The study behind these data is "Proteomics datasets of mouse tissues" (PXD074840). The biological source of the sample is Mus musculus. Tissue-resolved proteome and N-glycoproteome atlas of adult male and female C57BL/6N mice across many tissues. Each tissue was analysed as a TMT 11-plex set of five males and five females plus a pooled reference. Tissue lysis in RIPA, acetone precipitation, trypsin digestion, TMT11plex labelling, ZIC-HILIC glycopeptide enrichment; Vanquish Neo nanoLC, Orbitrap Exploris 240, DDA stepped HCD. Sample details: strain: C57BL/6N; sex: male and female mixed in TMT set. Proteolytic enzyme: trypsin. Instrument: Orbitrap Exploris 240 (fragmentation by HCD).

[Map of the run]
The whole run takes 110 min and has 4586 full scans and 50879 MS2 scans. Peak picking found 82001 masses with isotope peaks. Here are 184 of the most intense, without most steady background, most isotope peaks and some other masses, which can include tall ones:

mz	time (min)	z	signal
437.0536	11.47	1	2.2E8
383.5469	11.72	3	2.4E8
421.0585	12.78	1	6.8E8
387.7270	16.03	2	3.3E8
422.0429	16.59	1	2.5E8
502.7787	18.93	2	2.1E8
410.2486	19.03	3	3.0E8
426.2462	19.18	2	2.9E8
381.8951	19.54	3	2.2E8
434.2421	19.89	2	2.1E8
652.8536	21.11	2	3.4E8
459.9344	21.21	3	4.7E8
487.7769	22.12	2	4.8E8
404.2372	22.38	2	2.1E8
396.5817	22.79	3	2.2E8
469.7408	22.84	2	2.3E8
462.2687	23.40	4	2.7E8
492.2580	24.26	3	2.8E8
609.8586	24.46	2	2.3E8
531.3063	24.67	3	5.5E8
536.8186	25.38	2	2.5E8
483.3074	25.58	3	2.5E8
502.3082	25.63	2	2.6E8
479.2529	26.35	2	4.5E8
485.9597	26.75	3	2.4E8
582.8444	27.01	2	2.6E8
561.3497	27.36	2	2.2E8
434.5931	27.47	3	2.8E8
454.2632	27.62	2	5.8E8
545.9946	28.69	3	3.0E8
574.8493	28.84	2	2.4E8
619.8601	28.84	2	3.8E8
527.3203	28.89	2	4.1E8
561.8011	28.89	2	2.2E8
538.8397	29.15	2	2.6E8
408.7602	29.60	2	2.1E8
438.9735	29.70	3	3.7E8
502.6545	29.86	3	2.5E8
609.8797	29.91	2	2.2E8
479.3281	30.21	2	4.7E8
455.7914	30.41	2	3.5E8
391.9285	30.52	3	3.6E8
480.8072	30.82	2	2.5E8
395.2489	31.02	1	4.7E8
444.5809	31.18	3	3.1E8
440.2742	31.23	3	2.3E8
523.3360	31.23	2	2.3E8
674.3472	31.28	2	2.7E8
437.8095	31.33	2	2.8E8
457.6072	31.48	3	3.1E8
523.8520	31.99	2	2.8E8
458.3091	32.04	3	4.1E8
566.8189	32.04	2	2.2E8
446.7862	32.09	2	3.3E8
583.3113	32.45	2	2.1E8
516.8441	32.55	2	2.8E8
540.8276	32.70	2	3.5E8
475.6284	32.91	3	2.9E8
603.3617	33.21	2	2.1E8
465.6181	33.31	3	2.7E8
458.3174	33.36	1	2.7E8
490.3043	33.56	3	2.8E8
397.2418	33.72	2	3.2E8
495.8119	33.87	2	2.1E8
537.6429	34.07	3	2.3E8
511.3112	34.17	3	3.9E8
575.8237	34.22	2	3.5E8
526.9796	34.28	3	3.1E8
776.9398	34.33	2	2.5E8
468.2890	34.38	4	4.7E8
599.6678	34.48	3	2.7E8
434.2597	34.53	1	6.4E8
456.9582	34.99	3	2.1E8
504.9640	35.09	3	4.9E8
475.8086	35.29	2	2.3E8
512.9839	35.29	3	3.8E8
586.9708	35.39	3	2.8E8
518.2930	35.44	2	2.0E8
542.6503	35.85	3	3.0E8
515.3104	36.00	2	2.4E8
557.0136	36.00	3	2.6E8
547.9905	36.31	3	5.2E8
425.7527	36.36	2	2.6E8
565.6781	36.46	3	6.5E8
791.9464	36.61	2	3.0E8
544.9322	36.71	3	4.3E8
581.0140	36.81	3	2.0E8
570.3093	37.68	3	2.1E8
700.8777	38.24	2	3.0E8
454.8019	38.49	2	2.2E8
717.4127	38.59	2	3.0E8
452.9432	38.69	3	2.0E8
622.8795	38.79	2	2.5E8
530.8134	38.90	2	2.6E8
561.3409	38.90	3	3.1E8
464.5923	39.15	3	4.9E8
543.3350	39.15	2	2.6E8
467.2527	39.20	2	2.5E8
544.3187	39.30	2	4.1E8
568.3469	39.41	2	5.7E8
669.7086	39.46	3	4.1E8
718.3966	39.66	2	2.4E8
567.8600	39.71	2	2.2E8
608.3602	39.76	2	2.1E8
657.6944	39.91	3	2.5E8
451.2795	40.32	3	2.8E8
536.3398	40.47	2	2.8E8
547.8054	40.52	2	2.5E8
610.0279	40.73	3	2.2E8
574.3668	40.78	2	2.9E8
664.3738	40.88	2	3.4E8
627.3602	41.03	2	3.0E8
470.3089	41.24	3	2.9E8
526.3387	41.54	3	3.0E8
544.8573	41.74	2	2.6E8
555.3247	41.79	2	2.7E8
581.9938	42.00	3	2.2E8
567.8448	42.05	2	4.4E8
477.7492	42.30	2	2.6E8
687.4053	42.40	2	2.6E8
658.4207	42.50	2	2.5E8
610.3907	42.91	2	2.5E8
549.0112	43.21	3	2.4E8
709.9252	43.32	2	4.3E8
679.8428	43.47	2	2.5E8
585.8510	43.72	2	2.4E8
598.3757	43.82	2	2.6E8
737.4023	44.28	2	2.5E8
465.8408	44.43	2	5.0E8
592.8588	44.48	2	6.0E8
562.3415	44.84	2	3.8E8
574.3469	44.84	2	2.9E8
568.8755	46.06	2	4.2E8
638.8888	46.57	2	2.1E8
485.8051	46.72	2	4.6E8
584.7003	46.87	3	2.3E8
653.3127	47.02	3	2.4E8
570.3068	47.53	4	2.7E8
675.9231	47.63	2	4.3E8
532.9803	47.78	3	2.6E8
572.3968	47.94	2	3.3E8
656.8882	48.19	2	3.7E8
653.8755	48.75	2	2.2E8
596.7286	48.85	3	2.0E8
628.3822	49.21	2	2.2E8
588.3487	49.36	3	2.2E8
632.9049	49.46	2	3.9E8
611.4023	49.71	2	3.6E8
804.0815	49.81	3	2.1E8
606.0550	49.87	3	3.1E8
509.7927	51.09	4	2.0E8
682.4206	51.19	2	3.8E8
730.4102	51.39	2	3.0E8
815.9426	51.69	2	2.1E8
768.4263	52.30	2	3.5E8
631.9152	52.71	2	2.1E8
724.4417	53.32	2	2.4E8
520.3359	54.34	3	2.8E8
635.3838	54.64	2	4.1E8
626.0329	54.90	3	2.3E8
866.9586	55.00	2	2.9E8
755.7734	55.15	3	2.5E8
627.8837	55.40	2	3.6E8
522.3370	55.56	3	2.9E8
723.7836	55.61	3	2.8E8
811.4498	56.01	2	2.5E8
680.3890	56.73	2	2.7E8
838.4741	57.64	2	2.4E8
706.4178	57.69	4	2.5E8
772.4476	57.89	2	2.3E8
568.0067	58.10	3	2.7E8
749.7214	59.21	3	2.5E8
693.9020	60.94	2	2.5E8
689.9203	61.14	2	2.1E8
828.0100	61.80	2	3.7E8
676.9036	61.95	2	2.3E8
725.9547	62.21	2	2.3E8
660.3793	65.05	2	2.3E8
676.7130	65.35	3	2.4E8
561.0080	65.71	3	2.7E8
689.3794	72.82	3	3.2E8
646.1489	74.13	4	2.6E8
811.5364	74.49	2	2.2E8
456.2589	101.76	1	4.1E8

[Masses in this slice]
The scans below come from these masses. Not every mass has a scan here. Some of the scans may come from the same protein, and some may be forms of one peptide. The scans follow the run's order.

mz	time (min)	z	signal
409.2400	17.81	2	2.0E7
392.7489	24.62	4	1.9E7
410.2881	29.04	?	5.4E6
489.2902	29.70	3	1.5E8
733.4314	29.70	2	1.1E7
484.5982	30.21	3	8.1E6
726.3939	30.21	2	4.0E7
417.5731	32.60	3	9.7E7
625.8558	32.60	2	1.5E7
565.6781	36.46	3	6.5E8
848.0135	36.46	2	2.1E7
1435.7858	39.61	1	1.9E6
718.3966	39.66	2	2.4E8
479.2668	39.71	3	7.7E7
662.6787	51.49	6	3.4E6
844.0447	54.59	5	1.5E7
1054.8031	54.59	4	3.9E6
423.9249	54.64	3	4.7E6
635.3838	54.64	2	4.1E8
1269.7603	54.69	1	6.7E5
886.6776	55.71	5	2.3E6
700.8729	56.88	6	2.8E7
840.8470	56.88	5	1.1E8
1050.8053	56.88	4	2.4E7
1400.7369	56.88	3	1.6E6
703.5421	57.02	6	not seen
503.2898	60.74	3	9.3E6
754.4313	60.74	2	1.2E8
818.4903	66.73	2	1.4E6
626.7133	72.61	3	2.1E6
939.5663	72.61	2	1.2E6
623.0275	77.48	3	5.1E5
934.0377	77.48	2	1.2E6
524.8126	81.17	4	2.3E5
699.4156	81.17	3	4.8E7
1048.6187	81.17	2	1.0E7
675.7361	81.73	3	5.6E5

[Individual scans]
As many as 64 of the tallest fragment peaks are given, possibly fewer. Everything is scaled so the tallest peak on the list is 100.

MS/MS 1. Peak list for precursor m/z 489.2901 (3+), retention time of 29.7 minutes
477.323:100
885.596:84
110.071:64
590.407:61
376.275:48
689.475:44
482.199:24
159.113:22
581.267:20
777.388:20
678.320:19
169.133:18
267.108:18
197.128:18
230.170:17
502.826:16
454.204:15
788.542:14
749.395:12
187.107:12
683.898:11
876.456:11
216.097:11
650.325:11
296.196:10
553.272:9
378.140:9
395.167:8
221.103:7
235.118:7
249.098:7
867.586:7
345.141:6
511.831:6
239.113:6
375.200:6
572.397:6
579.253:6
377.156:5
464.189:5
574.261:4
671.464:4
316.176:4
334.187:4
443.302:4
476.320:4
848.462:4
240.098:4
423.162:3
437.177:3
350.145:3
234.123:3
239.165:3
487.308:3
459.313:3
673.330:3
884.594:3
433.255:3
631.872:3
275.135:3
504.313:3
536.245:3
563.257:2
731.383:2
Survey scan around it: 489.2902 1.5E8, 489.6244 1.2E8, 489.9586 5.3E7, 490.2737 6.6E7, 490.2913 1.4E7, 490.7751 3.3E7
Match: VSQEHPVVLTK(+229.16) (confident, 99%)
Fragment ions:
477.32,y2
885.60,y6
110.07,immonium H
590.41,y3
376.28,y1
689.48,y4
482.20,internal SQEH
159.11,a2
581.27,b5
777.39,b7
678.32,b6
169.13,internal PV-CO
267.11,internal EH
197.13,internal PV
230.17,intact tag
502.83,y7-H2O^2
788.54,y5
749.40,a7
187.11,b2
683.90,y10^2
876.46,b8
216.10,internal SQ
650.33,a6
296.20,internal PVV
553.27,a5
395.17,internal QEH
235.12,internal HP
249.10,internal EH-H2O
867.59,y6-H2O
345.14,internal SQE
511.83,y7^2
239.11,internal EH-CO
572.40,y3-H2O
377.16,internal QEH-H2O
671.46,y4-H2O
334.19,internal HPV
443.30,y6^2
848.46,a8
239.17,y2^2
459.31,y2-H2O
433.26,internal HPVV
631.87,y9-NH3^2
563.26,b5-H2O

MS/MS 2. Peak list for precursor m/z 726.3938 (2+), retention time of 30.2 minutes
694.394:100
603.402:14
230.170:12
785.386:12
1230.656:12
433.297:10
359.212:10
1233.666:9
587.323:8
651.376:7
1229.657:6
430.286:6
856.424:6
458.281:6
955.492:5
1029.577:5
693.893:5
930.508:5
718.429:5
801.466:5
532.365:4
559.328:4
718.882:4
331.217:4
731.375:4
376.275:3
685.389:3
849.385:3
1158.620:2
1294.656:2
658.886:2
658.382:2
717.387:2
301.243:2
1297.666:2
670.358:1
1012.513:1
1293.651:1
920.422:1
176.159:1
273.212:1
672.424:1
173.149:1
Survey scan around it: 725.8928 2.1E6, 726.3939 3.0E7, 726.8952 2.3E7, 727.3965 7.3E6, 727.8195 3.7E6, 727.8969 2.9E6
Match: (+229.16)-EVEM(+15.99)DAVGK(+229.16) (confident, 99%)
Fragment ions:
694.39,precursor-CH4SO^2
603.40,y4
230.17,intact tag
785.39,b5-CH4SO
433.30,y2
359.21,b1
587.32,b3
430.29,a2
856.42,b6-CH4SO
458.28,b2
955.49,b7-CH4SO
1029.58,y8-CH4SO
930.51,y7-CH4SO
718.43,y5
801.47,y6-CH4SO
532.37,y3
559.33,a3
331.22,a1
376.28,y1
849.39,b5
717.39,precursor-H2O^2
670.36,b4-CH4SO
1012.51,b8-CH4SO
920.42,b6

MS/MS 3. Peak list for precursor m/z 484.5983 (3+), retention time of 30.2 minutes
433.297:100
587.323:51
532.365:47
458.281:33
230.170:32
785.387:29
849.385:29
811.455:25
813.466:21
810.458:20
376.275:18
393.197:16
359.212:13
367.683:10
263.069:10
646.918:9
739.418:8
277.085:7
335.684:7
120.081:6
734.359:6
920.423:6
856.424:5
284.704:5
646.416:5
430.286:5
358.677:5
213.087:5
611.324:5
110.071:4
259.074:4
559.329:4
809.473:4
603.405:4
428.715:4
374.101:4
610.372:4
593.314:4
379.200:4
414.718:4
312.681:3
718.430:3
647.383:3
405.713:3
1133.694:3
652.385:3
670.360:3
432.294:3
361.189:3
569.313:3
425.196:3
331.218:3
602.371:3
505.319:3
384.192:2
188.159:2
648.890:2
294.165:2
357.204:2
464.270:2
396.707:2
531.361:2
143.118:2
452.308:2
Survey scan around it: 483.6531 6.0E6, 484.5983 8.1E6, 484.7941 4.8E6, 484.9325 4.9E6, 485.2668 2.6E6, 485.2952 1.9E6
Same neutral mass as scan 2, at another charge and at about the same time. Recurring here: scan 2's b3, b5, b6, y1, y2, y3, y4 and y5.
Match: (+229.16)-EVEM(+15.99)DAVGK(+229.16) (confident, 99%)
Fragment ions:
433.30,y2
587.32,b3
532.37,y3
458.28,b2
230.17,intact tag
785.39,b5-CH4SO
849.39,b5
376.28,y1
359.21,b1
263.07,internal M(+15.99)D
277.09,internal EM(+15.99)
734.36,b4
920.42,b6
856.42,b6-CH4SO
430.29,a2
259.07,internal EM(+15.99)-H2O
559.33,a3
603.41,y4
718.43,y5
670.36,b4-CH4SO
569.31,b3-H2O
331.22,a1

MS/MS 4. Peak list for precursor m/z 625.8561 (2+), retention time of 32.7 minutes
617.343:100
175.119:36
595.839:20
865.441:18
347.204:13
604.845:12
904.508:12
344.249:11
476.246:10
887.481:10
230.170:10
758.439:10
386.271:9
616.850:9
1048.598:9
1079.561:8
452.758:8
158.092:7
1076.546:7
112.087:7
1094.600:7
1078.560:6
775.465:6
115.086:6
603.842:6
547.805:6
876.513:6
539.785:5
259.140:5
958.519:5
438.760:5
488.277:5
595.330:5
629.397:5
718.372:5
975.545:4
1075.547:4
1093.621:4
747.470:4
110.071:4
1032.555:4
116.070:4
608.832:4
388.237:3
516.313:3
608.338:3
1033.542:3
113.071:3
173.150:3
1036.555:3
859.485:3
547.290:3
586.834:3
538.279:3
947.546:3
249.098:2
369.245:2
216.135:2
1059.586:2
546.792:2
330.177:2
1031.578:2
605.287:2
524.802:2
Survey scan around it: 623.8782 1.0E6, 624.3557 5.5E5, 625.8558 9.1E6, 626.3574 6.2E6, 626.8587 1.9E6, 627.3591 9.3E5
Match: (+229.16)-RFLEEATR (confident, 99%)
Fragment ions:
617.34,precursor-NH3^2
175.12,y1
865.44,y7
347.20,y3
904.51,b5
476.25,y4
887.48,b5-NH3
230.17,intact tag
758.44,b4-NH3
386.27,b1
616.85,precursor-H2O^2
452.76,b5^2
158.09,y1-NH3
112.09,immonium R-NH3
775.47,b4
876.51,a5
259.14,y2-NH3
958.52,b6-NH3
488.28,b6^2
629.40,b3-NH3
718.37,y6
975.55,b6
747.47,a4
388.24,b4^2
516.31,b2-NH3
947.55,a6
330.18,y3-NH3
605.29,y5

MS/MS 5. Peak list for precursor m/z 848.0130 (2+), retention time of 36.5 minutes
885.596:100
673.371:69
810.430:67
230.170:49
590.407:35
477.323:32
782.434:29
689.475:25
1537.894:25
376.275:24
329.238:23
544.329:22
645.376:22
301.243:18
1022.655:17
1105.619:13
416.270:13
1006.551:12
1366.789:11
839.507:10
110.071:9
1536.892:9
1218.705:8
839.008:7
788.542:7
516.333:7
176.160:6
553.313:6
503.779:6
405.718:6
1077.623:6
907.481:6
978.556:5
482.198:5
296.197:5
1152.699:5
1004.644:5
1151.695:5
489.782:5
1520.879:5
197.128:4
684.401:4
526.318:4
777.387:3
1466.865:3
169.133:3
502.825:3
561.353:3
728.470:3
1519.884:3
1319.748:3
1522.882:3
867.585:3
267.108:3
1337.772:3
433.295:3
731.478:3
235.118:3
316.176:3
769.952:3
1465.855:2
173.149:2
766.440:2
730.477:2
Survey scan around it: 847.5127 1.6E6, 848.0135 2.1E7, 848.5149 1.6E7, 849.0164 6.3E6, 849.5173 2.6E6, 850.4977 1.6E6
Relative to scan 1, the neutral mass is about 229.16 Da heavier. The peaks in common include scan 1's y1, y2, y3, y4, y5 and y6. Moved by the same mass: scan 1's b2 to 416.27, b5 to 810.43, b6 to 907.48, b7 to 1006.55, b8 to 1105.62.
Match: (+229.16)-VSQEHPVVLTK(+229.16) (confident, 99%)
Fragment ions:
885.60,y6
673.37,b4
810.43,b5
230.17,intact tag
590.41,y3
477.32,y2
782.43,a5
689.48,y4
376.28,y1
329.24,b1
544.33,b3
645.38,a4
301.24,a1
1022.66,y7
1105.62,b8
416.27,b2
1006.55,b7
1366.79,y10
839.51,precursor-NH3^2
110.07,immonium H
1218.71,b9
839.01,precursor-H2O^2
788.54,y5
516.33,a3
553.31,b8^2
503.78,b7^2
405.72,b5^2
1077.62,a8
907.48,b6
978.56,a7
482.20,internal SQEH
296.20,internal PVV
1152.70,y8 isotope
1004.64,y7-H2O
1151.70,y8
197.13,internal PV
526.32,b3-H2O
169.13,internal PV-CO
502.83,y7-H2O^2
1319.75,b10
867.59,y6-H2O
267.11,internal EH
235.12,internal HP

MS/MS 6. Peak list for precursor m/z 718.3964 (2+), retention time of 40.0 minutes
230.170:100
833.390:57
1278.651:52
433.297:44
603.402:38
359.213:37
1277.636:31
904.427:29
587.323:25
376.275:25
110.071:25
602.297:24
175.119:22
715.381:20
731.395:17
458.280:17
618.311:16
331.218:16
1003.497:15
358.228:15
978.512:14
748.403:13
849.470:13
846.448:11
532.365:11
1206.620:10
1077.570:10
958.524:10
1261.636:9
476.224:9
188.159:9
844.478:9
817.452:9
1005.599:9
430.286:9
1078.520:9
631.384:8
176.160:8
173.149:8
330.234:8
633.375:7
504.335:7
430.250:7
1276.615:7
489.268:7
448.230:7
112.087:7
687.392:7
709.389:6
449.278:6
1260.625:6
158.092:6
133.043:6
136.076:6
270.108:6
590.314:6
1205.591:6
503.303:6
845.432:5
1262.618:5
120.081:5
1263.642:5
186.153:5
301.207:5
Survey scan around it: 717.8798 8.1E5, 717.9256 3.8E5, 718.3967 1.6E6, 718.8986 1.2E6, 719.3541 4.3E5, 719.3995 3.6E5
Compared with scan 2, this peptide measures about 15.99 Da lighter. The peaks in common include that scan's b1, b2, b3, y1, y2, y3 and y4. Shifted by that mass: that scan's b5 to 833.39, b6 to 904.43.
Match: (+229.16)-EVEMDAVGK(+229.16) (confident, 99%)
Fragment ions:
230.17,intact tag
833.39,b5
433.30,y2
603.40,y4
359.21,b1
904.43,b6
587.32,b3
376.28,y1
458.28,b2
331.22,a1
1003.50,b7
978.51,y7
849.47,y6
532.37,y3
1077.57,y8
430.29,a2
709.39,precursor-H2O^2

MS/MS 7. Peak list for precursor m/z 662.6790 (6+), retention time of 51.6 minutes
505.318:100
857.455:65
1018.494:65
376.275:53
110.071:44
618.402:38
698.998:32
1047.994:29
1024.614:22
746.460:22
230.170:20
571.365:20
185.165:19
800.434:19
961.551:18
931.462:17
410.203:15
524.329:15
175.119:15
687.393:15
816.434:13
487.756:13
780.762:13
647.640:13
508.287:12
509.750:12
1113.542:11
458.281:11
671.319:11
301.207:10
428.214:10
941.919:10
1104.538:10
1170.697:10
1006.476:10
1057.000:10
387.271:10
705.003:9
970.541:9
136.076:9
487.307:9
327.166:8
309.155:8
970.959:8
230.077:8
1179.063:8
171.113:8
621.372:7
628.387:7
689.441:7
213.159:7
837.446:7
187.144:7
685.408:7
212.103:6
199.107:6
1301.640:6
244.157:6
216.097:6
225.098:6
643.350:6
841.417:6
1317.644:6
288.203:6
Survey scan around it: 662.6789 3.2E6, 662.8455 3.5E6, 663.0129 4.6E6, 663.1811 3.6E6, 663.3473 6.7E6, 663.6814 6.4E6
Match: VISHAISEHVEDAGVHSGDATLMLPTQTISQGAIEK(+229.16) (confident, 99%)
Fragment ions:
505.32,y2
376.28,y1
110.07,immonium H
618.40,y3
1047.99,b21-H2O^2
746.46,y5
230.17,intact tag
185.17,a2
961.55,y7
487.76,b9^2
647.64,b19^3
508.29,b5
1113.54,b22^2
671.32,b20^3
428.21,internal PTQT
1104.54,b22-H2O^2
1006.48,b20^2
1057.00,b21^2
705.00,b21^3
487.31,y2-H2O
327.17,internal PTQ
309.16,internal PTQ-H2O
970.96,b19^2
1179.06,b23^2
171.11,internal PT-CO
621.37,b6
689.44,y4
213.16,b2
837.45,b8
199.11,internal PT
244.16,y2-H2O^2
216.10,internal SQ
225.10,internal SH
841.42,b16^2
1317.64,b12

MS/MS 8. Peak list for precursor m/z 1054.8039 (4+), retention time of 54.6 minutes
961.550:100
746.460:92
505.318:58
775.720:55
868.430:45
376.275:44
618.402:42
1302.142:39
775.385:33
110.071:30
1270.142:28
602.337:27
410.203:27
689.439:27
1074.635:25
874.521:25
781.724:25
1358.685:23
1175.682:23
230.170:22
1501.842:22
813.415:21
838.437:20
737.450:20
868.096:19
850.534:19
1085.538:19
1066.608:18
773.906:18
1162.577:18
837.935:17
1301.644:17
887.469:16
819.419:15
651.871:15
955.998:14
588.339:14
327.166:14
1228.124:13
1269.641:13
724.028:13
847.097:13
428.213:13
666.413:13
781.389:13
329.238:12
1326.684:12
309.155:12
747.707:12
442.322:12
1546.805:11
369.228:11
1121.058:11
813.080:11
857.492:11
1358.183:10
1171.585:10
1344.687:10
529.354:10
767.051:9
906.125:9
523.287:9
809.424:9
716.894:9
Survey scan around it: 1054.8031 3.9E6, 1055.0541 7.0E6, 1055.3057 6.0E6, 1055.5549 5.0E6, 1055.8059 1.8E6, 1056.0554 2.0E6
Relative to scan 7, this peptide measures about 245.16 Da heavier. Recurring here: that scan's y1, y2, y3, y4, y5 and y7. Moved by the same mass, divided by the ion's charge: scan 7's b23^2 to 1301.64.
Match: (+229.16)-VISHAISEHVEDAGVHSGDATLM(+15.99)LPTQTISQGAIEK(+229.16) (confident, 99%)
Fragment ions:
961.55,y7
746.46,y5
505.32,y2
868.43,b23^3 isotope
376.28,y1
618.40,y3
1302.14,b23^2 isotope
110.07,immonium H
602.34,b9^2
689.44,y4
1074.64,y8
874.52,y6
781.72,b21^3 isotope
1358.69,b24^2 isotope
1175.68,y9
230.17,intact tag
1501.84,y12
838.44,b14^2 isotope
737.45,b5
868.10,b23^3
850.53,b6
1085.54,b19^2
1066.61,b8
773.91,b12^2
1162.58,b21-H2O^2
837.94,b14^2
1301.64,b23^2
887.47,b15^2
651.87,b10^2
956.00,b16^2
588.34,y9^2
327.17,internal PTQ
1228.12,b22^2
724.03,b19^3
428.21,internal PTQT
666.41,b4
781.39,b21^3
329.24,b1
1326.68,y24-H2O^2
309.16,internal PTQ-H2O
747.71,b20^3
442.32,b2
1546.81,b12
369.23,b5^2
1121.06,b20^2
857.49,y6-NH3
1358.18,b24^2
1171.59,b21^2
529.35,b3
809.42,b13^2

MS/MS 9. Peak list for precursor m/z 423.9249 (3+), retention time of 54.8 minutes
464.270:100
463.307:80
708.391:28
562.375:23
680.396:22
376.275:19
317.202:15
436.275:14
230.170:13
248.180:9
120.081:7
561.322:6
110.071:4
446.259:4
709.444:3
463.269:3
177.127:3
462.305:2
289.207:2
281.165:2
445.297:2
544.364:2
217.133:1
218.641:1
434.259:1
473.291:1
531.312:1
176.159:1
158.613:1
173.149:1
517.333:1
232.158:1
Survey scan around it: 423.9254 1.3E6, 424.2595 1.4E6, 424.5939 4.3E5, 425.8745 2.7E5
Match: (+229.16)-SFPFVSK(+229.16) (confident, 99%)
Fragment ions:
464.27,b2
463.31,y2
708.39,b4
562.38,y3
680.40,a4
376.28,y1
317.20,b1
436.28,a2
230.17,intact tag
120.08,immonium F
561.32,b3
446.26,b2-H2O
709.44,y4
289.21,a1
445.30,y2-H2O
544.36,y3-H2O
232.16,y2^2

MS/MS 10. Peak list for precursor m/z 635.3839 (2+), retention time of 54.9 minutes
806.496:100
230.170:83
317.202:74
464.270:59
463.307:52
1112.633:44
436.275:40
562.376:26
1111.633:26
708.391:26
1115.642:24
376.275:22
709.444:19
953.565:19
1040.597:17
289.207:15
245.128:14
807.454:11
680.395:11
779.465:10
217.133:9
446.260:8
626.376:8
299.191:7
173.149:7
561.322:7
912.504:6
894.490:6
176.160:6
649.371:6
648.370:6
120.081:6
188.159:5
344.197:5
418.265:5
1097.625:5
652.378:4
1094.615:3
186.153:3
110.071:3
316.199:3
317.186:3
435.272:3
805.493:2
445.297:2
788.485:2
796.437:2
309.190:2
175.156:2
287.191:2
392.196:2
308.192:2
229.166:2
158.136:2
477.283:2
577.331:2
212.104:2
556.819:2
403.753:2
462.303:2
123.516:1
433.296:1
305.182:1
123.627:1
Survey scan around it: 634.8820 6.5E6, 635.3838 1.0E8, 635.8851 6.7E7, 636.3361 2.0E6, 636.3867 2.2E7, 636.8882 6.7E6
Same neutral mass as scan 9, at another charge and at about the same time. Shared peaks include that scan's b1, b2, b3, b4, y1, y2, y3 and y4.
Match: (+229.16)-SFPFVSK(+229.16) (confident, 99%)
Fragment ions:
806.50,y5
230.17,intact tag
317.20,b1
464.27,b2
463.31,y2
436.28,a2
562.38,y3
708.39,b4
376.28,y1
709.44,y4
953.57,y6
289.21,a1
245.13,internal FP
807.45,b5
680.40,a4
779.47,a5
217.13,internal FP-CO
446.26,b2-H2O
626.38,precursor-H2O^2
561.32,b3
894.49,b6
120.08,immonium F
344.20,internal PFV
445.30,y2-H2O
788.49,y5-H2O
392.20,internal FPF
477.28,y6^2
403.75,y5^2

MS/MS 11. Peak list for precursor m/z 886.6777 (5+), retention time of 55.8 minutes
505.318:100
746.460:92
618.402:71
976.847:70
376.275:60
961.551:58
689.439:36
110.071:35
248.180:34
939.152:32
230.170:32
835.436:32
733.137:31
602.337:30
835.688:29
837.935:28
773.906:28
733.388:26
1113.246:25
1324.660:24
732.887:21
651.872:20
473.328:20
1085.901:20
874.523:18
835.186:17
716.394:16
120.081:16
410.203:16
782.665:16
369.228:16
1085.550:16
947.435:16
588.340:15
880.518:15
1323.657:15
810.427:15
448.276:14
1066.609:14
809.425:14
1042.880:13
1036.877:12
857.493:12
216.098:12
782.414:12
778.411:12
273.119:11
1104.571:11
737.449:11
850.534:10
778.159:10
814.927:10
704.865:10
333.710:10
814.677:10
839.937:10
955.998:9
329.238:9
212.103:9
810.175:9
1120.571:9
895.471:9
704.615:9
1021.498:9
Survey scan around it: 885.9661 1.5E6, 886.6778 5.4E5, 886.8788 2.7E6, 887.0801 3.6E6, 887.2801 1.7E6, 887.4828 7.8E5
Compared with scan 8, this peptide measures about 213.17 Da heavier. Shared peaks include scan 8's y1, y2, y3, y4, y5, y6, y7 and y9^2.
Match: (+229.16)-GRVISHAISEHVEDAGVHSGDATLM(+15.99)LPTQTISQGAIEK(+229.16) (possible, 55%); or (+229.16)-GRVISH(+15.99)AISEHVEDAGVHSGDATLMLPTQTISQGAIEK(+229.16) (unlikely, 25%); or none of these (unlikely, 20%)
Positional isomers that this scan does not fully resolve.
Fragment ions (top candidate):
505.32,y2
746.46,y5
618.40,y3
376.28,y1
961.55,y7
689.44,y4
110.07,immonium H
230.17,intact tag
874.52,y6
1085.55,b29^3
588.34,y9^2
857.49,y6-NH3
216.10,internal SQ
273.12,internal SQG

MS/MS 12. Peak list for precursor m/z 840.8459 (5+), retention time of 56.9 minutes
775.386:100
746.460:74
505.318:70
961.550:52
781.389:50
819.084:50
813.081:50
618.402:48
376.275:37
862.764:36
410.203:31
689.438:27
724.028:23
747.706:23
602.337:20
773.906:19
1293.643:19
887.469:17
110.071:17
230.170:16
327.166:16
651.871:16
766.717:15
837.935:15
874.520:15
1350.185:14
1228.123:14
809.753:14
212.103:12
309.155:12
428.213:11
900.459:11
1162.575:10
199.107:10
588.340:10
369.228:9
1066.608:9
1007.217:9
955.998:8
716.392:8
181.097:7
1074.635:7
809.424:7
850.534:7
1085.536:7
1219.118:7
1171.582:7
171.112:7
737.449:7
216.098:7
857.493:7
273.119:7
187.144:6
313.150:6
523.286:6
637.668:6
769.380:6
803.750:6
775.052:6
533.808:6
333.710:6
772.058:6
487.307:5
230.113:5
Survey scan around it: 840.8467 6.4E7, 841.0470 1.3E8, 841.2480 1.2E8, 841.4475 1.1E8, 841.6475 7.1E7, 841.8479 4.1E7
Relative to scan 7, the neutral mass is about 229.16 Da heavier. Shared peaks include scan 7's y1, y2, y3, y4, y5 and y7. Moved by the same mass, divided by the ion's charge: that scan's b5 to 737.45, b6 to 850.53, b8 to 1066.61, b9^2 to 602.34, b16^2 to 956.00.
Match: (+229.16)-VISHAISEHVEDAGVHSGDATLMLPTQTISQGAIEK(+229.16) (confident, 99%)
Fragment ions:
746.46,y5
505.32,y2
961.55,y7
781.39,b21^3
819.08,b22^3
618.40,y3
376.28,y1
862.76,b23^3
689.44,y4
724.03,b19^3
747.71,b20^3
602.34,b9^2
773.91,b12^2
1293.64,b23^2
887.47,b15^2
110.07,immonium H
230.17,intact tag
327.17,internal PTQ
651.87,b10^2
837.94,b14^2
874.52,y6
1350.19,b24^2
1228.12,b22^2
212.10,internal TQ-H2O
309.16,internal PTQ-H2O
428.21,internal PTQT
900.46,b24^3
1162.58,b21-H2O^2
199.11,internal PT
588.34,y9^2
369.23,b5^2
1066.61,b8
956.00,b16^2
716.39,b11^2
181.10,internal PT-H2O
1074.64,y8
809.42,b13^2
850.53,b6
1085.54,b19^2
1219.12,b22-H2O^2
1171.58,b21^2
171.11,internal PT-CO
737.45,b5
216.10,internal SQ
857.49,y6-NH3
273.12,internal SQG
637.67,b16^3
533.81,b8^2
333.71,b4^2
487.31,y2-H2O
230.11,internal TQ

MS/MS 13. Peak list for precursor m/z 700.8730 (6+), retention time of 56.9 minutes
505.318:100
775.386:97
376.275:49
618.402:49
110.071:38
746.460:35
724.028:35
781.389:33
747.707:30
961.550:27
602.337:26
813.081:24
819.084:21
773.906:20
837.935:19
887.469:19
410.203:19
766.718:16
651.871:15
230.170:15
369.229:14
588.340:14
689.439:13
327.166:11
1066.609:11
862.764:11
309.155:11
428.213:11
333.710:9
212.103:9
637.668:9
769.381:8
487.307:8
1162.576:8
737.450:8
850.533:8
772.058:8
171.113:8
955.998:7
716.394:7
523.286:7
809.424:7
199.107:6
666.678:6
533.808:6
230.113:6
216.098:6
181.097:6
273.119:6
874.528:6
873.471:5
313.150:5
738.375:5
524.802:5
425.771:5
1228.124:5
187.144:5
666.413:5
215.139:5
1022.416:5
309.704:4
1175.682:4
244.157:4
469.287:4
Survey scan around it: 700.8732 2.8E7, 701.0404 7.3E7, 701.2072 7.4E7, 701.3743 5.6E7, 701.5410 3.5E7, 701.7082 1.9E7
The same neutral mass as scan 12, in a different charge state and at about the same time. The peaks in common include scan 12's b23^3, y1, y2, y3, y4, y5, y7 and y9^2.
Match: (+229.16)-VISHAISEHVEDAGVHSGDATLMLPTQTISQGAIEK(+229.16) (confident, 99%)
Fragment ions:
505.32,y2
376.28,y1
618.40,y3
110.07,immonium H
746.46,y5
724.03,b19^3
781.39,b21^3
747.71,b20^3
961.55,y7
602.34,b9^2
819.08,b22^3
773.91,b12^2
837.94,b14^2
887.47,b15^2
651.87,b10^2
230.17,intact tag
369.23,b5^2
588.34,y9^2
689.44,y4
327.17,internal PTQ
1066.61,b8
862.76,b23^3
309.16,internal PTQ-H2O
428.21,internal PTQT
333.71,b4^2
212.10,internal TQ-H2O
637.67,b16^3
487.31,y2-H2O
1162.58,b21-H2O^2
737.45,b5
850.53,b6
171.11,internal PT-CO
956.00,b16^2
716.39,b11^2
809.42,b13^2
199.11,internal PT
666.68,b17^3
533.81,b8^2
230.11,internal TQ
216.10,internal SQ
181.10,internal PT-H2O
273.12,internal SQG
524.80,b8-H2O^2
425.77,b6^2
1228.12,b22^2
187.14,internal TL-CO
666.41,b4
215.14,internal TL
309.70,y3^2
1175.68,y9
244.16,y2-H2O^2
469.29,b7^2

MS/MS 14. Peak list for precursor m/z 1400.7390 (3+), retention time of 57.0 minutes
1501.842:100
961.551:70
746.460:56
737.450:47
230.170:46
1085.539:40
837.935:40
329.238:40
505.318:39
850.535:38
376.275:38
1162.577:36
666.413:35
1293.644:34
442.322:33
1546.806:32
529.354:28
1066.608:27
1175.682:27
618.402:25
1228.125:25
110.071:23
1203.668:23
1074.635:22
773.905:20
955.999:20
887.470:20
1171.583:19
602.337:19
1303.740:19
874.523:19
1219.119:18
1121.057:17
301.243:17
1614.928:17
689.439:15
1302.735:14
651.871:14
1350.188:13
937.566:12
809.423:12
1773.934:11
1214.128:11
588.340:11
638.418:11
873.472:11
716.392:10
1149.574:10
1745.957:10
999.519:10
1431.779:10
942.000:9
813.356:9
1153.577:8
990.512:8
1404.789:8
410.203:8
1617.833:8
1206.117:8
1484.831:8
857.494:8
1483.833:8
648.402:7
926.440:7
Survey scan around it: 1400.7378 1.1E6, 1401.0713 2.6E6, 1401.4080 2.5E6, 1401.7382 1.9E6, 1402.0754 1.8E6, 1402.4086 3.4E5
Same neutral mass as scan 13, in a different charge state and at about the same time. The peaks in common include that scan's y1, y2, y3, y4, y5, y7, y9 and y9^2.
Match: (+229.16)-VISHAISEHVEDAGVHSGDATLMLPTQTISQGAIEK(+229.16) (confident, 99%)
Fragment ions:
1501.84,y12
961.55,y7
746.46,y5
737.45,b5
230.17,intact tag
1085.54,b19^2
837.94,b14^2
329.24,b1
505.32,y2
850.54,b6
376.28,y1
1162.58,b21-H2O^2
666.41,b4
1293.64,b23^2
442.32,b2
1546.81,b12
529.35,b3
1066.61,b8
1175.68,y9
618.40,y3
1228.13,b22^2
110.07,immonium H
1203.67,b9
1074.64,y8
773.91,b12^2
956.00,b16^2
887.47,b15^2
1171.58,b21^2
602.34,b9^2
1303.74,y10
874.52,y6
1219.12,b22-H2O^2
1121.06,b20^2
301.24,a1
1614.93,y13
689.44,y4
1302.74,b10
651.87,b10^2
1350.19,b24^2
937.57,b7
809.42,b13^2
1773.93,b15
588.34,y9^2
638.42,a4
716.39,b11^2
1745.96,y14
999.52,b17^2
1431.78,b11
990.51,b17-H2O^2
1404.79,y11
1617.83,b13
1484.83,y12-H2O isotope
857.49,y6-NH3
1483.83,y12-H2O
648.40,b4-H2O

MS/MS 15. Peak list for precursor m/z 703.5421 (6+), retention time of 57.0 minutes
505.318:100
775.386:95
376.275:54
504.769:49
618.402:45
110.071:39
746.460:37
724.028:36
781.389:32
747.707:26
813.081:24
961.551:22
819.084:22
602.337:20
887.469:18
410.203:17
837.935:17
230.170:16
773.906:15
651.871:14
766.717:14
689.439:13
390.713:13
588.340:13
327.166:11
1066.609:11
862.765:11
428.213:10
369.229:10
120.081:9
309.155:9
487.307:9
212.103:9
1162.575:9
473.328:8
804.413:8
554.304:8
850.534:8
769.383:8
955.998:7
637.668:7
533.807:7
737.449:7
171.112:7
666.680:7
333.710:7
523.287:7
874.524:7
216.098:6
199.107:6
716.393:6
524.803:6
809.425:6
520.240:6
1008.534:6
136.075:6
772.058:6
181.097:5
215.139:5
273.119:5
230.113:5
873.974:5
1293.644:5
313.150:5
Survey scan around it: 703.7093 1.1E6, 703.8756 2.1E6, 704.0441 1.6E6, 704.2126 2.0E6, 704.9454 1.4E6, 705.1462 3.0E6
The same neutral mass as scan 8, in a different charge state, but 2 min later. Recurring here: that scan's y1, y2, y3, y4, y5, y6, y7 and y9^2.
Match: (+229.16)-VISHAISEHVEDAGVHSGDATLM(+15.99)LPTQTISQGAIEK(+229.16) (probable, 90%)
Fragment ions:
505.32,y2
376.28,y1
618.40,y3
110.07,immonium H
746.46,y5
724.03,b19^3
781.39,b21^3
747.71,b20^3
961.55,y7
819.08,b22^3
602.34,b9^2
887.47,b15^2
837.94,b14^2
230.17,intact tag
773.91,b12^2
651.87,b10^2
689.44,y4
588.34,y9^2
327.17,internal PTQ
1066.61,b8
428.21,internal PTQT
369.23,b5^2
309.16,internal PTQ-H2O
487.31,y2-H2O
212.10,internal TQ-H2O
1162.58,b21-H2O^2
850.53,b6
956.00,b16^2
637.67,b16^3
533.81,b8^2
737.45,b5
171.11,internal PT-CO
666.68,b17^3
333.71,b4^2
874.52,y6
216.10,internal SQ
199.11,internal PT
716.39,b11^2
524.80,b8-H2O^2
809.43,b13^2
181.10,internal PT-H2O
215.14,internal TL
273.12,internal SQG
230.11,internal TQ

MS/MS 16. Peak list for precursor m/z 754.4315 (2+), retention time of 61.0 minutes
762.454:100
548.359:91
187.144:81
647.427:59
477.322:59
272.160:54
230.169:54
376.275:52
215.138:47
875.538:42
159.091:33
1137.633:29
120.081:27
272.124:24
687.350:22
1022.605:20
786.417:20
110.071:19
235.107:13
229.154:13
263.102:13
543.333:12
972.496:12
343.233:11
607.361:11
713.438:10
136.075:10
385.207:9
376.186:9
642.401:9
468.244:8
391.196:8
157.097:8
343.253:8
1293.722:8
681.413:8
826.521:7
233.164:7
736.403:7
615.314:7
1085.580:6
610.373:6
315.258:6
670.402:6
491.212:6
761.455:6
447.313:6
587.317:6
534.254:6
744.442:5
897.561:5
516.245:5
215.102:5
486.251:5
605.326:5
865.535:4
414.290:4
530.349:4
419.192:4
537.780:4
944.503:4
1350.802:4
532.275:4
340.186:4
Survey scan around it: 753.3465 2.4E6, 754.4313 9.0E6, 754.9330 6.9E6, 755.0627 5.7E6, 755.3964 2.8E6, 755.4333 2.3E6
Match: TLGVDFIDVATK(+229.16) (confident, 99%)
Fragment ions:
762.45,y5
548.36,y3
187.14,a2
647.43,y4
477.32,y2
272.16,b3
230.17,intact tag
376.28,y1
215.14,b2
875.54,y6
1137.63,y8
120.08,immonium F
272.12,internal GVD
1022.61,y7
235.11,internal DF-CO
263.10,internal DF
385.21,internal LGVD
376.19,internal DFI
468.24,b5-H2O
157.10,internal GV
1293.72,y10
615.31,b6-H2O
491.21,internal DFID
744.44,y5-H2O
215.10,internal VD
486.25,b5
530.35,y3-H2O
419.19,internal GVDF

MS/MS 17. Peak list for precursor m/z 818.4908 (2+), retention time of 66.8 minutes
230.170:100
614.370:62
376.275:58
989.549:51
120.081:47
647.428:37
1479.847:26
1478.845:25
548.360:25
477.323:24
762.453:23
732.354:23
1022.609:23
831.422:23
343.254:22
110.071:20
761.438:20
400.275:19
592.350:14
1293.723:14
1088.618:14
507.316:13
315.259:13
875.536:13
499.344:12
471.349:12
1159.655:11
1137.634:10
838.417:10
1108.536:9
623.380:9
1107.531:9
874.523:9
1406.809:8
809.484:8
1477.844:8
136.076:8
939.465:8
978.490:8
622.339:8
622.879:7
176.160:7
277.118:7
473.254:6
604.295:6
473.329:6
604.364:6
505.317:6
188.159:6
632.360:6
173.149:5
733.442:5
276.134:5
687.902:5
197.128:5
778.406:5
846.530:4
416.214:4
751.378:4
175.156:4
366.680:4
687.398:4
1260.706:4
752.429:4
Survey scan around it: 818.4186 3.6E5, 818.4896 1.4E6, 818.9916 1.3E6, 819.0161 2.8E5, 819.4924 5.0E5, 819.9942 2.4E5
Compared with scan 16, the neutral mass is about 128.12 Da heavier. The peaks in common include scan 16's y2, y3, y4, y5, y6, y7, y8 and y10. Moved by the same mass: scan 16's b2 to 343.25 (b1 here), b3 to 400.28 (b2 here), b5 to 614.37 (b4 here).
Match: (+229.16)-LGVDFIDVATK(+229.16) (confident, 99%)
Fragment ions:
230.17,intact tag
614.37,b4
376.28,y1
989.55,b7
120.08,immonium F
647.43,y4
548.36,y3
477.32,y2
762.45,y5
1022.61,y7
343.25,b1
761.44,b5
400.28,b2
1293.72,y10
1088.62,b8
315.26,a1
875.54,y6
499.34,b3
471.35,a3
1159.66,b9
1137.63,y8
874.52,b6
809.48,precursor-H2O^2
733.44,a5
846.53,a6
1260.71,b10

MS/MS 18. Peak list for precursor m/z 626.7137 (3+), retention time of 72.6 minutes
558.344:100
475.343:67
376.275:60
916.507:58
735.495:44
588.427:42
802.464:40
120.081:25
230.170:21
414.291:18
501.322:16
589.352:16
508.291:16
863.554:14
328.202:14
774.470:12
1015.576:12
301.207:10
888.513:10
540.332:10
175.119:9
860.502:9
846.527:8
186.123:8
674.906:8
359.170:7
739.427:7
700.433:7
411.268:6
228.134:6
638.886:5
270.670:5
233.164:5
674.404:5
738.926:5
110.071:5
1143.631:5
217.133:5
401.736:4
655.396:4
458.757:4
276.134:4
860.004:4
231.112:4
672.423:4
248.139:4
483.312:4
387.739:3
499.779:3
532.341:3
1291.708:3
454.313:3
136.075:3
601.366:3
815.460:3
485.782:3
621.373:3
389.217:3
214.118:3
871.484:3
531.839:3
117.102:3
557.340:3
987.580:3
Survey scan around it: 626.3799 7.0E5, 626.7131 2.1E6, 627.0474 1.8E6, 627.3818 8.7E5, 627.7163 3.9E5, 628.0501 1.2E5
Match: (+229.16)-AISGPFNVQFLVK(+229.16) (confident, 99%)
Fragment ions:
558.34,b4
475.34,y2
376.28,y1
916.51,b7
735.50,y4
588.43,y3
802.46,b6
120.08,immonium F
230.17,intact tag
414.29,b2
501.32,b3
863.55,y5
774.47,a6
1015.58,b8
301.21,b1
888.51,a7
540.33,b4-H2O
846.53,y5-NH3
186.12,internal NV-CO
359.17,internal PFN
228.13,internal VQ
1143.63,b9
655.40,b5
276.13,internal QF
248.14,internal QF-CO
483.31,b3-H2O
389.22,internal QFL
214.12,internal NV
987.58,a8

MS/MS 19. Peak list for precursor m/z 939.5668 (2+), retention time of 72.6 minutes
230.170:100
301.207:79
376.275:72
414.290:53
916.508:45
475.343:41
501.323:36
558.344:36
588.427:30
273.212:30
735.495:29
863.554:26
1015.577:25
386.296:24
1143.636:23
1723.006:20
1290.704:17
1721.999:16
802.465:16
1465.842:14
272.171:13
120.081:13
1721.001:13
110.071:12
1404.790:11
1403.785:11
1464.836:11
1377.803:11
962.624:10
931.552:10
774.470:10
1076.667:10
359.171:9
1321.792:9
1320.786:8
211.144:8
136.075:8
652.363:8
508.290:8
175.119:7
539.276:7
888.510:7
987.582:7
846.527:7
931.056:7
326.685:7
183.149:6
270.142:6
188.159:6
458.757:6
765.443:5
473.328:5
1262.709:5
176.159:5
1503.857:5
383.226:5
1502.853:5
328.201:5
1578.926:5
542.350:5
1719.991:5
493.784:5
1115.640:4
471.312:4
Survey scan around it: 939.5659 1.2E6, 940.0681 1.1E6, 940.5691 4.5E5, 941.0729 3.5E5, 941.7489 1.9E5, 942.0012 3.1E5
Same neutral mass as scan 18, in a different charge state and at about the same time. The peaks in common include that scan's b7, b8, b9, y1, y2, y3, y4 and y5.
Match: (+229.16)-AISGPFNVQFLVK(+229.16) (confident, 99%)
Fragment ions:
230.17,intact tag
301.21,b1
376.28,y1
414.29,b2
916.51,b7
475.34,y2
501.32,b3
558.34,b4
588.43,y3
273.21,a1
735.50,y4
863.55,y5
1015.58,b8
386.30,a2
1143.64,b9
1290.70,b10
802.47,b6
1465.84,y11 isotope
120.08,immonium F
1404.79,b11 isotope
1403.79,b11
1464.84,y11
1377.80,y10
962.62,y6
931.55,precursor-NH3^2 isotope
774.47,a6
1076.67,y7
359.17,internal PFN
1321.79,y9 isotope
1320.79,y9
888.51,a7
987.58,a8
846.53,y5-NH3
931.06,precursor-NH3^2
473.33,a3
1262.71,a10
1503.86,b12 isotope
1502.85,b12
1115.64,a9

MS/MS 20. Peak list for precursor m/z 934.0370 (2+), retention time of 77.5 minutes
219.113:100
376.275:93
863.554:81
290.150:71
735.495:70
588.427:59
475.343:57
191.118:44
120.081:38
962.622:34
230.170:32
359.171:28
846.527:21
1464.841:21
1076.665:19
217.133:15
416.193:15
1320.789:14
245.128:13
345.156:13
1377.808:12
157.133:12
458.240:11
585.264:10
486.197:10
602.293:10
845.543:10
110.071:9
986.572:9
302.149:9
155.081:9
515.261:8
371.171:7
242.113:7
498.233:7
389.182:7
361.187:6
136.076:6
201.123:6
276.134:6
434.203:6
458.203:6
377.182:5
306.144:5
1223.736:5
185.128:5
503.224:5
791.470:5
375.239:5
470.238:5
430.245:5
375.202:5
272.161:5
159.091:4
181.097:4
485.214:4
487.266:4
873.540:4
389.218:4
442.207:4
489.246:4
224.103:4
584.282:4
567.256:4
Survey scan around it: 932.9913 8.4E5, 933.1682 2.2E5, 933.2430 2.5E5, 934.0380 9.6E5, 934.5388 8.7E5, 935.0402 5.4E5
Compared with scan 19, the neutral mass is about 11.06 Da lighter. The peaks in common include scan 19's y3, y4, y5, y6, y7, y9, y10 and y11. Shifted by that mass: scan 19's b1 to 290.15 (b3 here).
Match: AFAISGPFNVQFLVK(+229.16) (confident, 99%)
Fragment ions:
219.11,b2
376.28,y1
863.55,y5
290.15,b3
735.50,y4
588.43,y3
475.34,y2
191.12,a2
120.08,immonium F
962.62,y6
230.17,intact tag
359.17,internal PFN
846.53,y5-NH3
1464.84,y11
1076.67,y7
217.13,internal PF-CO
416.19,internal GPFN
1320.79,y9
245.13,internal PF
1377.81,y10
157.13,internal AI-CO
458.24,internal PFNV
302.15,internal GPF
155.08,internal GP
242.11,internal SGP
389.18,internal SGPF
361.19,internal FNV
201.12,internal IS
276.13,internal QF
1223.74,y8
185.13,internal AI
375.20,internal VQF
272.16,internal AIS
389.22,internal QFL
489.25,internal FNVQ
224.10,internal SGP-H2O

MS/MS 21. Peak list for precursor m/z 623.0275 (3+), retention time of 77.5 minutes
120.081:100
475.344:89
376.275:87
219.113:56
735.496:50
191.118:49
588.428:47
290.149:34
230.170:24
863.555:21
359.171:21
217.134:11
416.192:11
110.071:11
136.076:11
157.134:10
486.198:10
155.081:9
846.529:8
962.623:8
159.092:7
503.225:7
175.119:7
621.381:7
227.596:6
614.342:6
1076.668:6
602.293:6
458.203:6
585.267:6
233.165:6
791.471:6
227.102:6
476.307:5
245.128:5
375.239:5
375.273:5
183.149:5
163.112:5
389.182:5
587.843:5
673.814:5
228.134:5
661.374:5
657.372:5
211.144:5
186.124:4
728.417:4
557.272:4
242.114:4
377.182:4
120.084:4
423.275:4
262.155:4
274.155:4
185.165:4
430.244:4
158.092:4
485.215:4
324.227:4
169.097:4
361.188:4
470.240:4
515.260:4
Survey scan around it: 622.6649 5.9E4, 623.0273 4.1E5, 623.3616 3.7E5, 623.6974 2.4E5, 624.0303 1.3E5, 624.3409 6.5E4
Same neutral mass as scan 20, in a different charge state and at about the same time. Shared peaks include that scan's b3, y1, y2, y3, y4, y5, y6 and y7.
Match: AFAISGPFNVQFLVK(+229.16) (probable, 90%); or AFASIGPFNVQFLVK(+229.16) (unlikely, 5%)
These differ by one swap of neighbours.
Fragment ions (top candidate):
120.08,immonium F
475.34,y2
376.28,y1
219.11,b2
735.50,y4
191.12,a2
588.43,y3
290.15,b3
230.17,intact tag
863.56,y5
359.17,internal PFN
217.13,internal PF-CO
416.19,internal GPFN
155.08,internal GP
846.53,y5-NH3
962.62,y6
1076.67,y7
245.13,internal PF
389.18,internal SGPF
228.13,internal VQ
242.11,internal SGP
262.16,a3
361.19,internal FNV

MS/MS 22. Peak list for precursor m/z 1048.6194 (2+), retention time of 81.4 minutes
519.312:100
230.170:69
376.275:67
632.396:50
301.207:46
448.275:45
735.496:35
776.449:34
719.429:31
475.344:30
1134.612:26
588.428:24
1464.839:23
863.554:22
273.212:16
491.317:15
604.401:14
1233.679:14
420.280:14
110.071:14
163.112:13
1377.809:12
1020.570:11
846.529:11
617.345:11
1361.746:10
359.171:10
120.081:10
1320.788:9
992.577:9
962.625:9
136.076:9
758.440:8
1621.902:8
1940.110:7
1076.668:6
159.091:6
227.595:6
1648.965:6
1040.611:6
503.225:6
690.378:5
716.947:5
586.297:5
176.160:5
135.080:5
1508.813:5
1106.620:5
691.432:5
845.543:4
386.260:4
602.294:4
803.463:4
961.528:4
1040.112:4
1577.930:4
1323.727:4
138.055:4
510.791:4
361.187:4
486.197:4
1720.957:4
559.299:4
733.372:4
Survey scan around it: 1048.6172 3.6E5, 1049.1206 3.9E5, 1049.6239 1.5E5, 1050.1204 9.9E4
Against scan 21, the neutral mass is about 229.16 Da heavier. Shared peaks include scan 21's y1, y2, y3, y4, y5, y6 and y7. Shifted by that mass: that scan's b2 to 448.28, b3 to 519.31.
Match: (+229.16)-AFAISGPFNVQFLVK(+229.16) (confident, 99%)
Fragment ions:
519.31,b3
230.17,intact tag
376.28,y1
632.40,b4
301.21,b1
448.28,b2
735.50,y4
776.45,b6
719.43,b5
475.34,y2
1134.61,b9
588.43,y3
1464.84,y11
863.55,y5
273.21,a1
491.32,a3
604.40,a4
1233.68,b10
420.28,a2
1377.81,y10
1020.57,b8
846.53,y5-NH3
1361.75,b11
359.17,internal PFN
120.08,immonium F
1320.79,y9
992.58,a8
962.63,y6
758.44,b6-H2O
1621.90,b13
1076.67,y7
1648.97,y13
1040.61,precursor-NH3^2 isotope
586.30,internal PFNVQ
1508.81,b12
1106.62,a9
691.43,a5
1040.11,precursor-NH3^2
1577.93,y12
361.19,internal FNV
1720.96,b14

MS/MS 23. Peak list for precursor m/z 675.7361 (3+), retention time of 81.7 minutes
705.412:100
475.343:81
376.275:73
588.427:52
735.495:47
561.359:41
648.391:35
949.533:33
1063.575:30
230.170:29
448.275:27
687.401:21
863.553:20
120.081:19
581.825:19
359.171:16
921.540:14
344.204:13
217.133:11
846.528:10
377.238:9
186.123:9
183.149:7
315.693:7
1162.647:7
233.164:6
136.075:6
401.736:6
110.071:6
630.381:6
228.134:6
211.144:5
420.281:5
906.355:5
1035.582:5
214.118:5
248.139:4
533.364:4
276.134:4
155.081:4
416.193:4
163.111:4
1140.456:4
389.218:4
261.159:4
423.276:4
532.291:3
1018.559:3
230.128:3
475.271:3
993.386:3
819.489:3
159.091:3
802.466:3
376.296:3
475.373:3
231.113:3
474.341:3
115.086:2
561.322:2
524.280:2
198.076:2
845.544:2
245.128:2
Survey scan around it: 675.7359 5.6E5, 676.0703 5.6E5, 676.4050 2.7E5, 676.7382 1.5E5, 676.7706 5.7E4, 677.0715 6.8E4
Against scan 22, this peptide measures about 71.04 Da lighter. Shared peaks include scan 22's y1, y2, y3, y4 and y5. Shifted by that mass: scan 22's b2 to 377.24 (b1 here), b3 to 448.28 (b2 here), b4 to 561.36 (b3 here), b5 to 648.39 (b4 here), b6 to 705.41 (b5 here).
Match: (+229.16)-FAISGPFNVQFLVK(+229.16) (confident, 99%)
Fragment ions:
705.41,b5
475.34,y2
376.28,y1
588.43,y3
735.50,y4
561.36,b3
648.39,b4
949.53,b7
1063.58,b8
230.17,intact tag
448.28,b2
687.40,b5-H2O
863.55,y5
120.08,immonium F
359.17,internal PFN
921.54,a7
217.13,internal PF-CO
846.53,y5-NH3
377.24,b1
186.12,internal NV-CO
1162.65,b9
233.16,internal FL-CO
630.38,b4-H2O
228.13,internal VQ
420.28,a2
1035.58,a8
214.12,internal NV
248.14,internal QF-CO
533.36,a3
276.13,internal QF
155.08,internal GP
416.19,internal GPFN
389.22,internal QFL
261.16,internal FL
802.47,b6
245.13,internal PF

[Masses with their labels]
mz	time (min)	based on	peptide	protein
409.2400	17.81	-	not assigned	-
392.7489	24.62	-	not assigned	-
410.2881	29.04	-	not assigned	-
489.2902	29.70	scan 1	VSQEHPVVLTK(+229.16)	Cps1
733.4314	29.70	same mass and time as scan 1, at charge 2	VSQEHPVVLTK(+229.16)	Cps1
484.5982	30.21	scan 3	(+229.16)-EVEM(+15.99)DAVGK(+229.16)	Cps1
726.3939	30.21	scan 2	(+229.16)-EVEM(+15.99)DAVGK(+229.16)	Cps1
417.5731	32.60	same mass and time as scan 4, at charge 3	(+229.16)-RFLEEATR	Cps1
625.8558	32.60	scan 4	(+229.16)-RFLEEATR	Cps1
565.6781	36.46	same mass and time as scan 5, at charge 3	(+229.16)-VSQEHPVVLTK(+229.16)	Cps1
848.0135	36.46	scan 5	(+229.16)-VSQEHPVVLTK(+229.16)	Cps1
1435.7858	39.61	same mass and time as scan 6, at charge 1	(+229.16)-EVEMDAVGK(+229.16)	Cps1
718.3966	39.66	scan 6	(+229.16)-EVEMDAVGK(+229.16)	Cps1
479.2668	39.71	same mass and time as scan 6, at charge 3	(+229.16)-EVEMDAVGK(+229.16)	Cps1
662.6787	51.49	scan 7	VISHAISEHVEDAGVHSGDATLMLPTQTISQGAIEK(+229.16)	Cps1
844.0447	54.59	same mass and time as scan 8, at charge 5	(+229.16)-VISHAISEHVEDAGVHSGDATLM(+15.99)LPTQTISQGAIEK(+229.16)	Cps1
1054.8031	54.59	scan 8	(+229.16)-VISHAISEHVEDAGVHSGDATLM(+15.99)LPTQTISQGAIEK(+229.16)	Cps1
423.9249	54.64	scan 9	(+229.16)-SFPFVSK(+229.16)	Cps1 (or a close relative)
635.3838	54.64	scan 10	(+229.16)-SFPFVSK(+229.16)	Cps1 (or a close relative)
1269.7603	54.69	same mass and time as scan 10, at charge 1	(+229.16)-SFPFVSK(+229.16)	Cps1 (or a close relative)
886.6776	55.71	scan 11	(+229.16)-GRVISHAISEHVEDAGVHSGDATLM(+15.99)LPTQTISQGAIEK(+229.16) (uncertain)	Cps1, if the peptide is right
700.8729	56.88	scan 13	(+229.16)-VISHAISEHVEDAGVHSGDATLMLPTQTISQGAIEK(+229.16)	Cps1
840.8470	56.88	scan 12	(+229.16)-VISHAISEHVEDAGVHSGDATLMLPTQTISQGAIEK(+229.16)	Cps1
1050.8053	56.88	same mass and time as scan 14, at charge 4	(+229.16)-VISHAISEHVEDAGVHSGDATLMLPTQTISQGAIEK(+229.16)	Cps1
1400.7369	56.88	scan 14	(+229.16)-VISHAISEHVEDAGVHSGDATLMLPTQTISQGAIEK(+229.16)	Cps1
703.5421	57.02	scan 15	(+229.16)-VISHAISEHVEDAGVHSGDATLM(+15.99)LPTQTISQGAIEK(+229.16)	Cps1
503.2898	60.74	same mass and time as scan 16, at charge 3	TLGVDFIDVATK(+229.16)	Cps1
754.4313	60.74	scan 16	TLGVDFIDVATK(+229.16)	Cps1
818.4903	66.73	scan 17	(+229.16)-LGVDFIDVATK(+229.16)	Cps1
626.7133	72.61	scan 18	(+229.16)-AISGPFNVQFLVK(+229.16)	Cps1
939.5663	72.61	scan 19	(+229.16)-AISGPFNVQFLVK(+229.16)	Cps1
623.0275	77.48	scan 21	AFAISGPFNVQFLVK(+229.16)	Cps1
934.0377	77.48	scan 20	AFAISGPFNVQFLVK(+229.16)	Cps1
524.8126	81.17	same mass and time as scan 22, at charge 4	(+229.16)-AFAISGPFNVQFLVK(+229.16)	Cps1
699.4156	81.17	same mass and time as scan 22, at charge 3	(+229.16)-AFAISGPFNVQFLVK(+229.16)	Cps1
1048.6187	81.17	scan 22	(+229.16)-AFAISGPFNVQFLVK(+229.16)	Cps1
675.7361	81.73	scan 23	(+229.16)-FAISGPFNVQFLVK(+229.16)	Cps1

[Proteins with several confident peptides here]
- Scans 1, 2, 3, 4, 5, 6, 7, 8, 9, 10, 12, 13, 14, 15, 16, 17, 18, 19, 20, 21, 22 and 23: 10 peptides of Carbamoyl-phosphate synthase [ammonia], mitochondrial (Cps1, Q8C196). These scans cover residues 1150-1168, 1175-1183, 1187-1222, 1233-1247 and 1263-1281 of its 1500 residues. 1 of the peptides could also come from a close relative. Scan 11 may belong here too.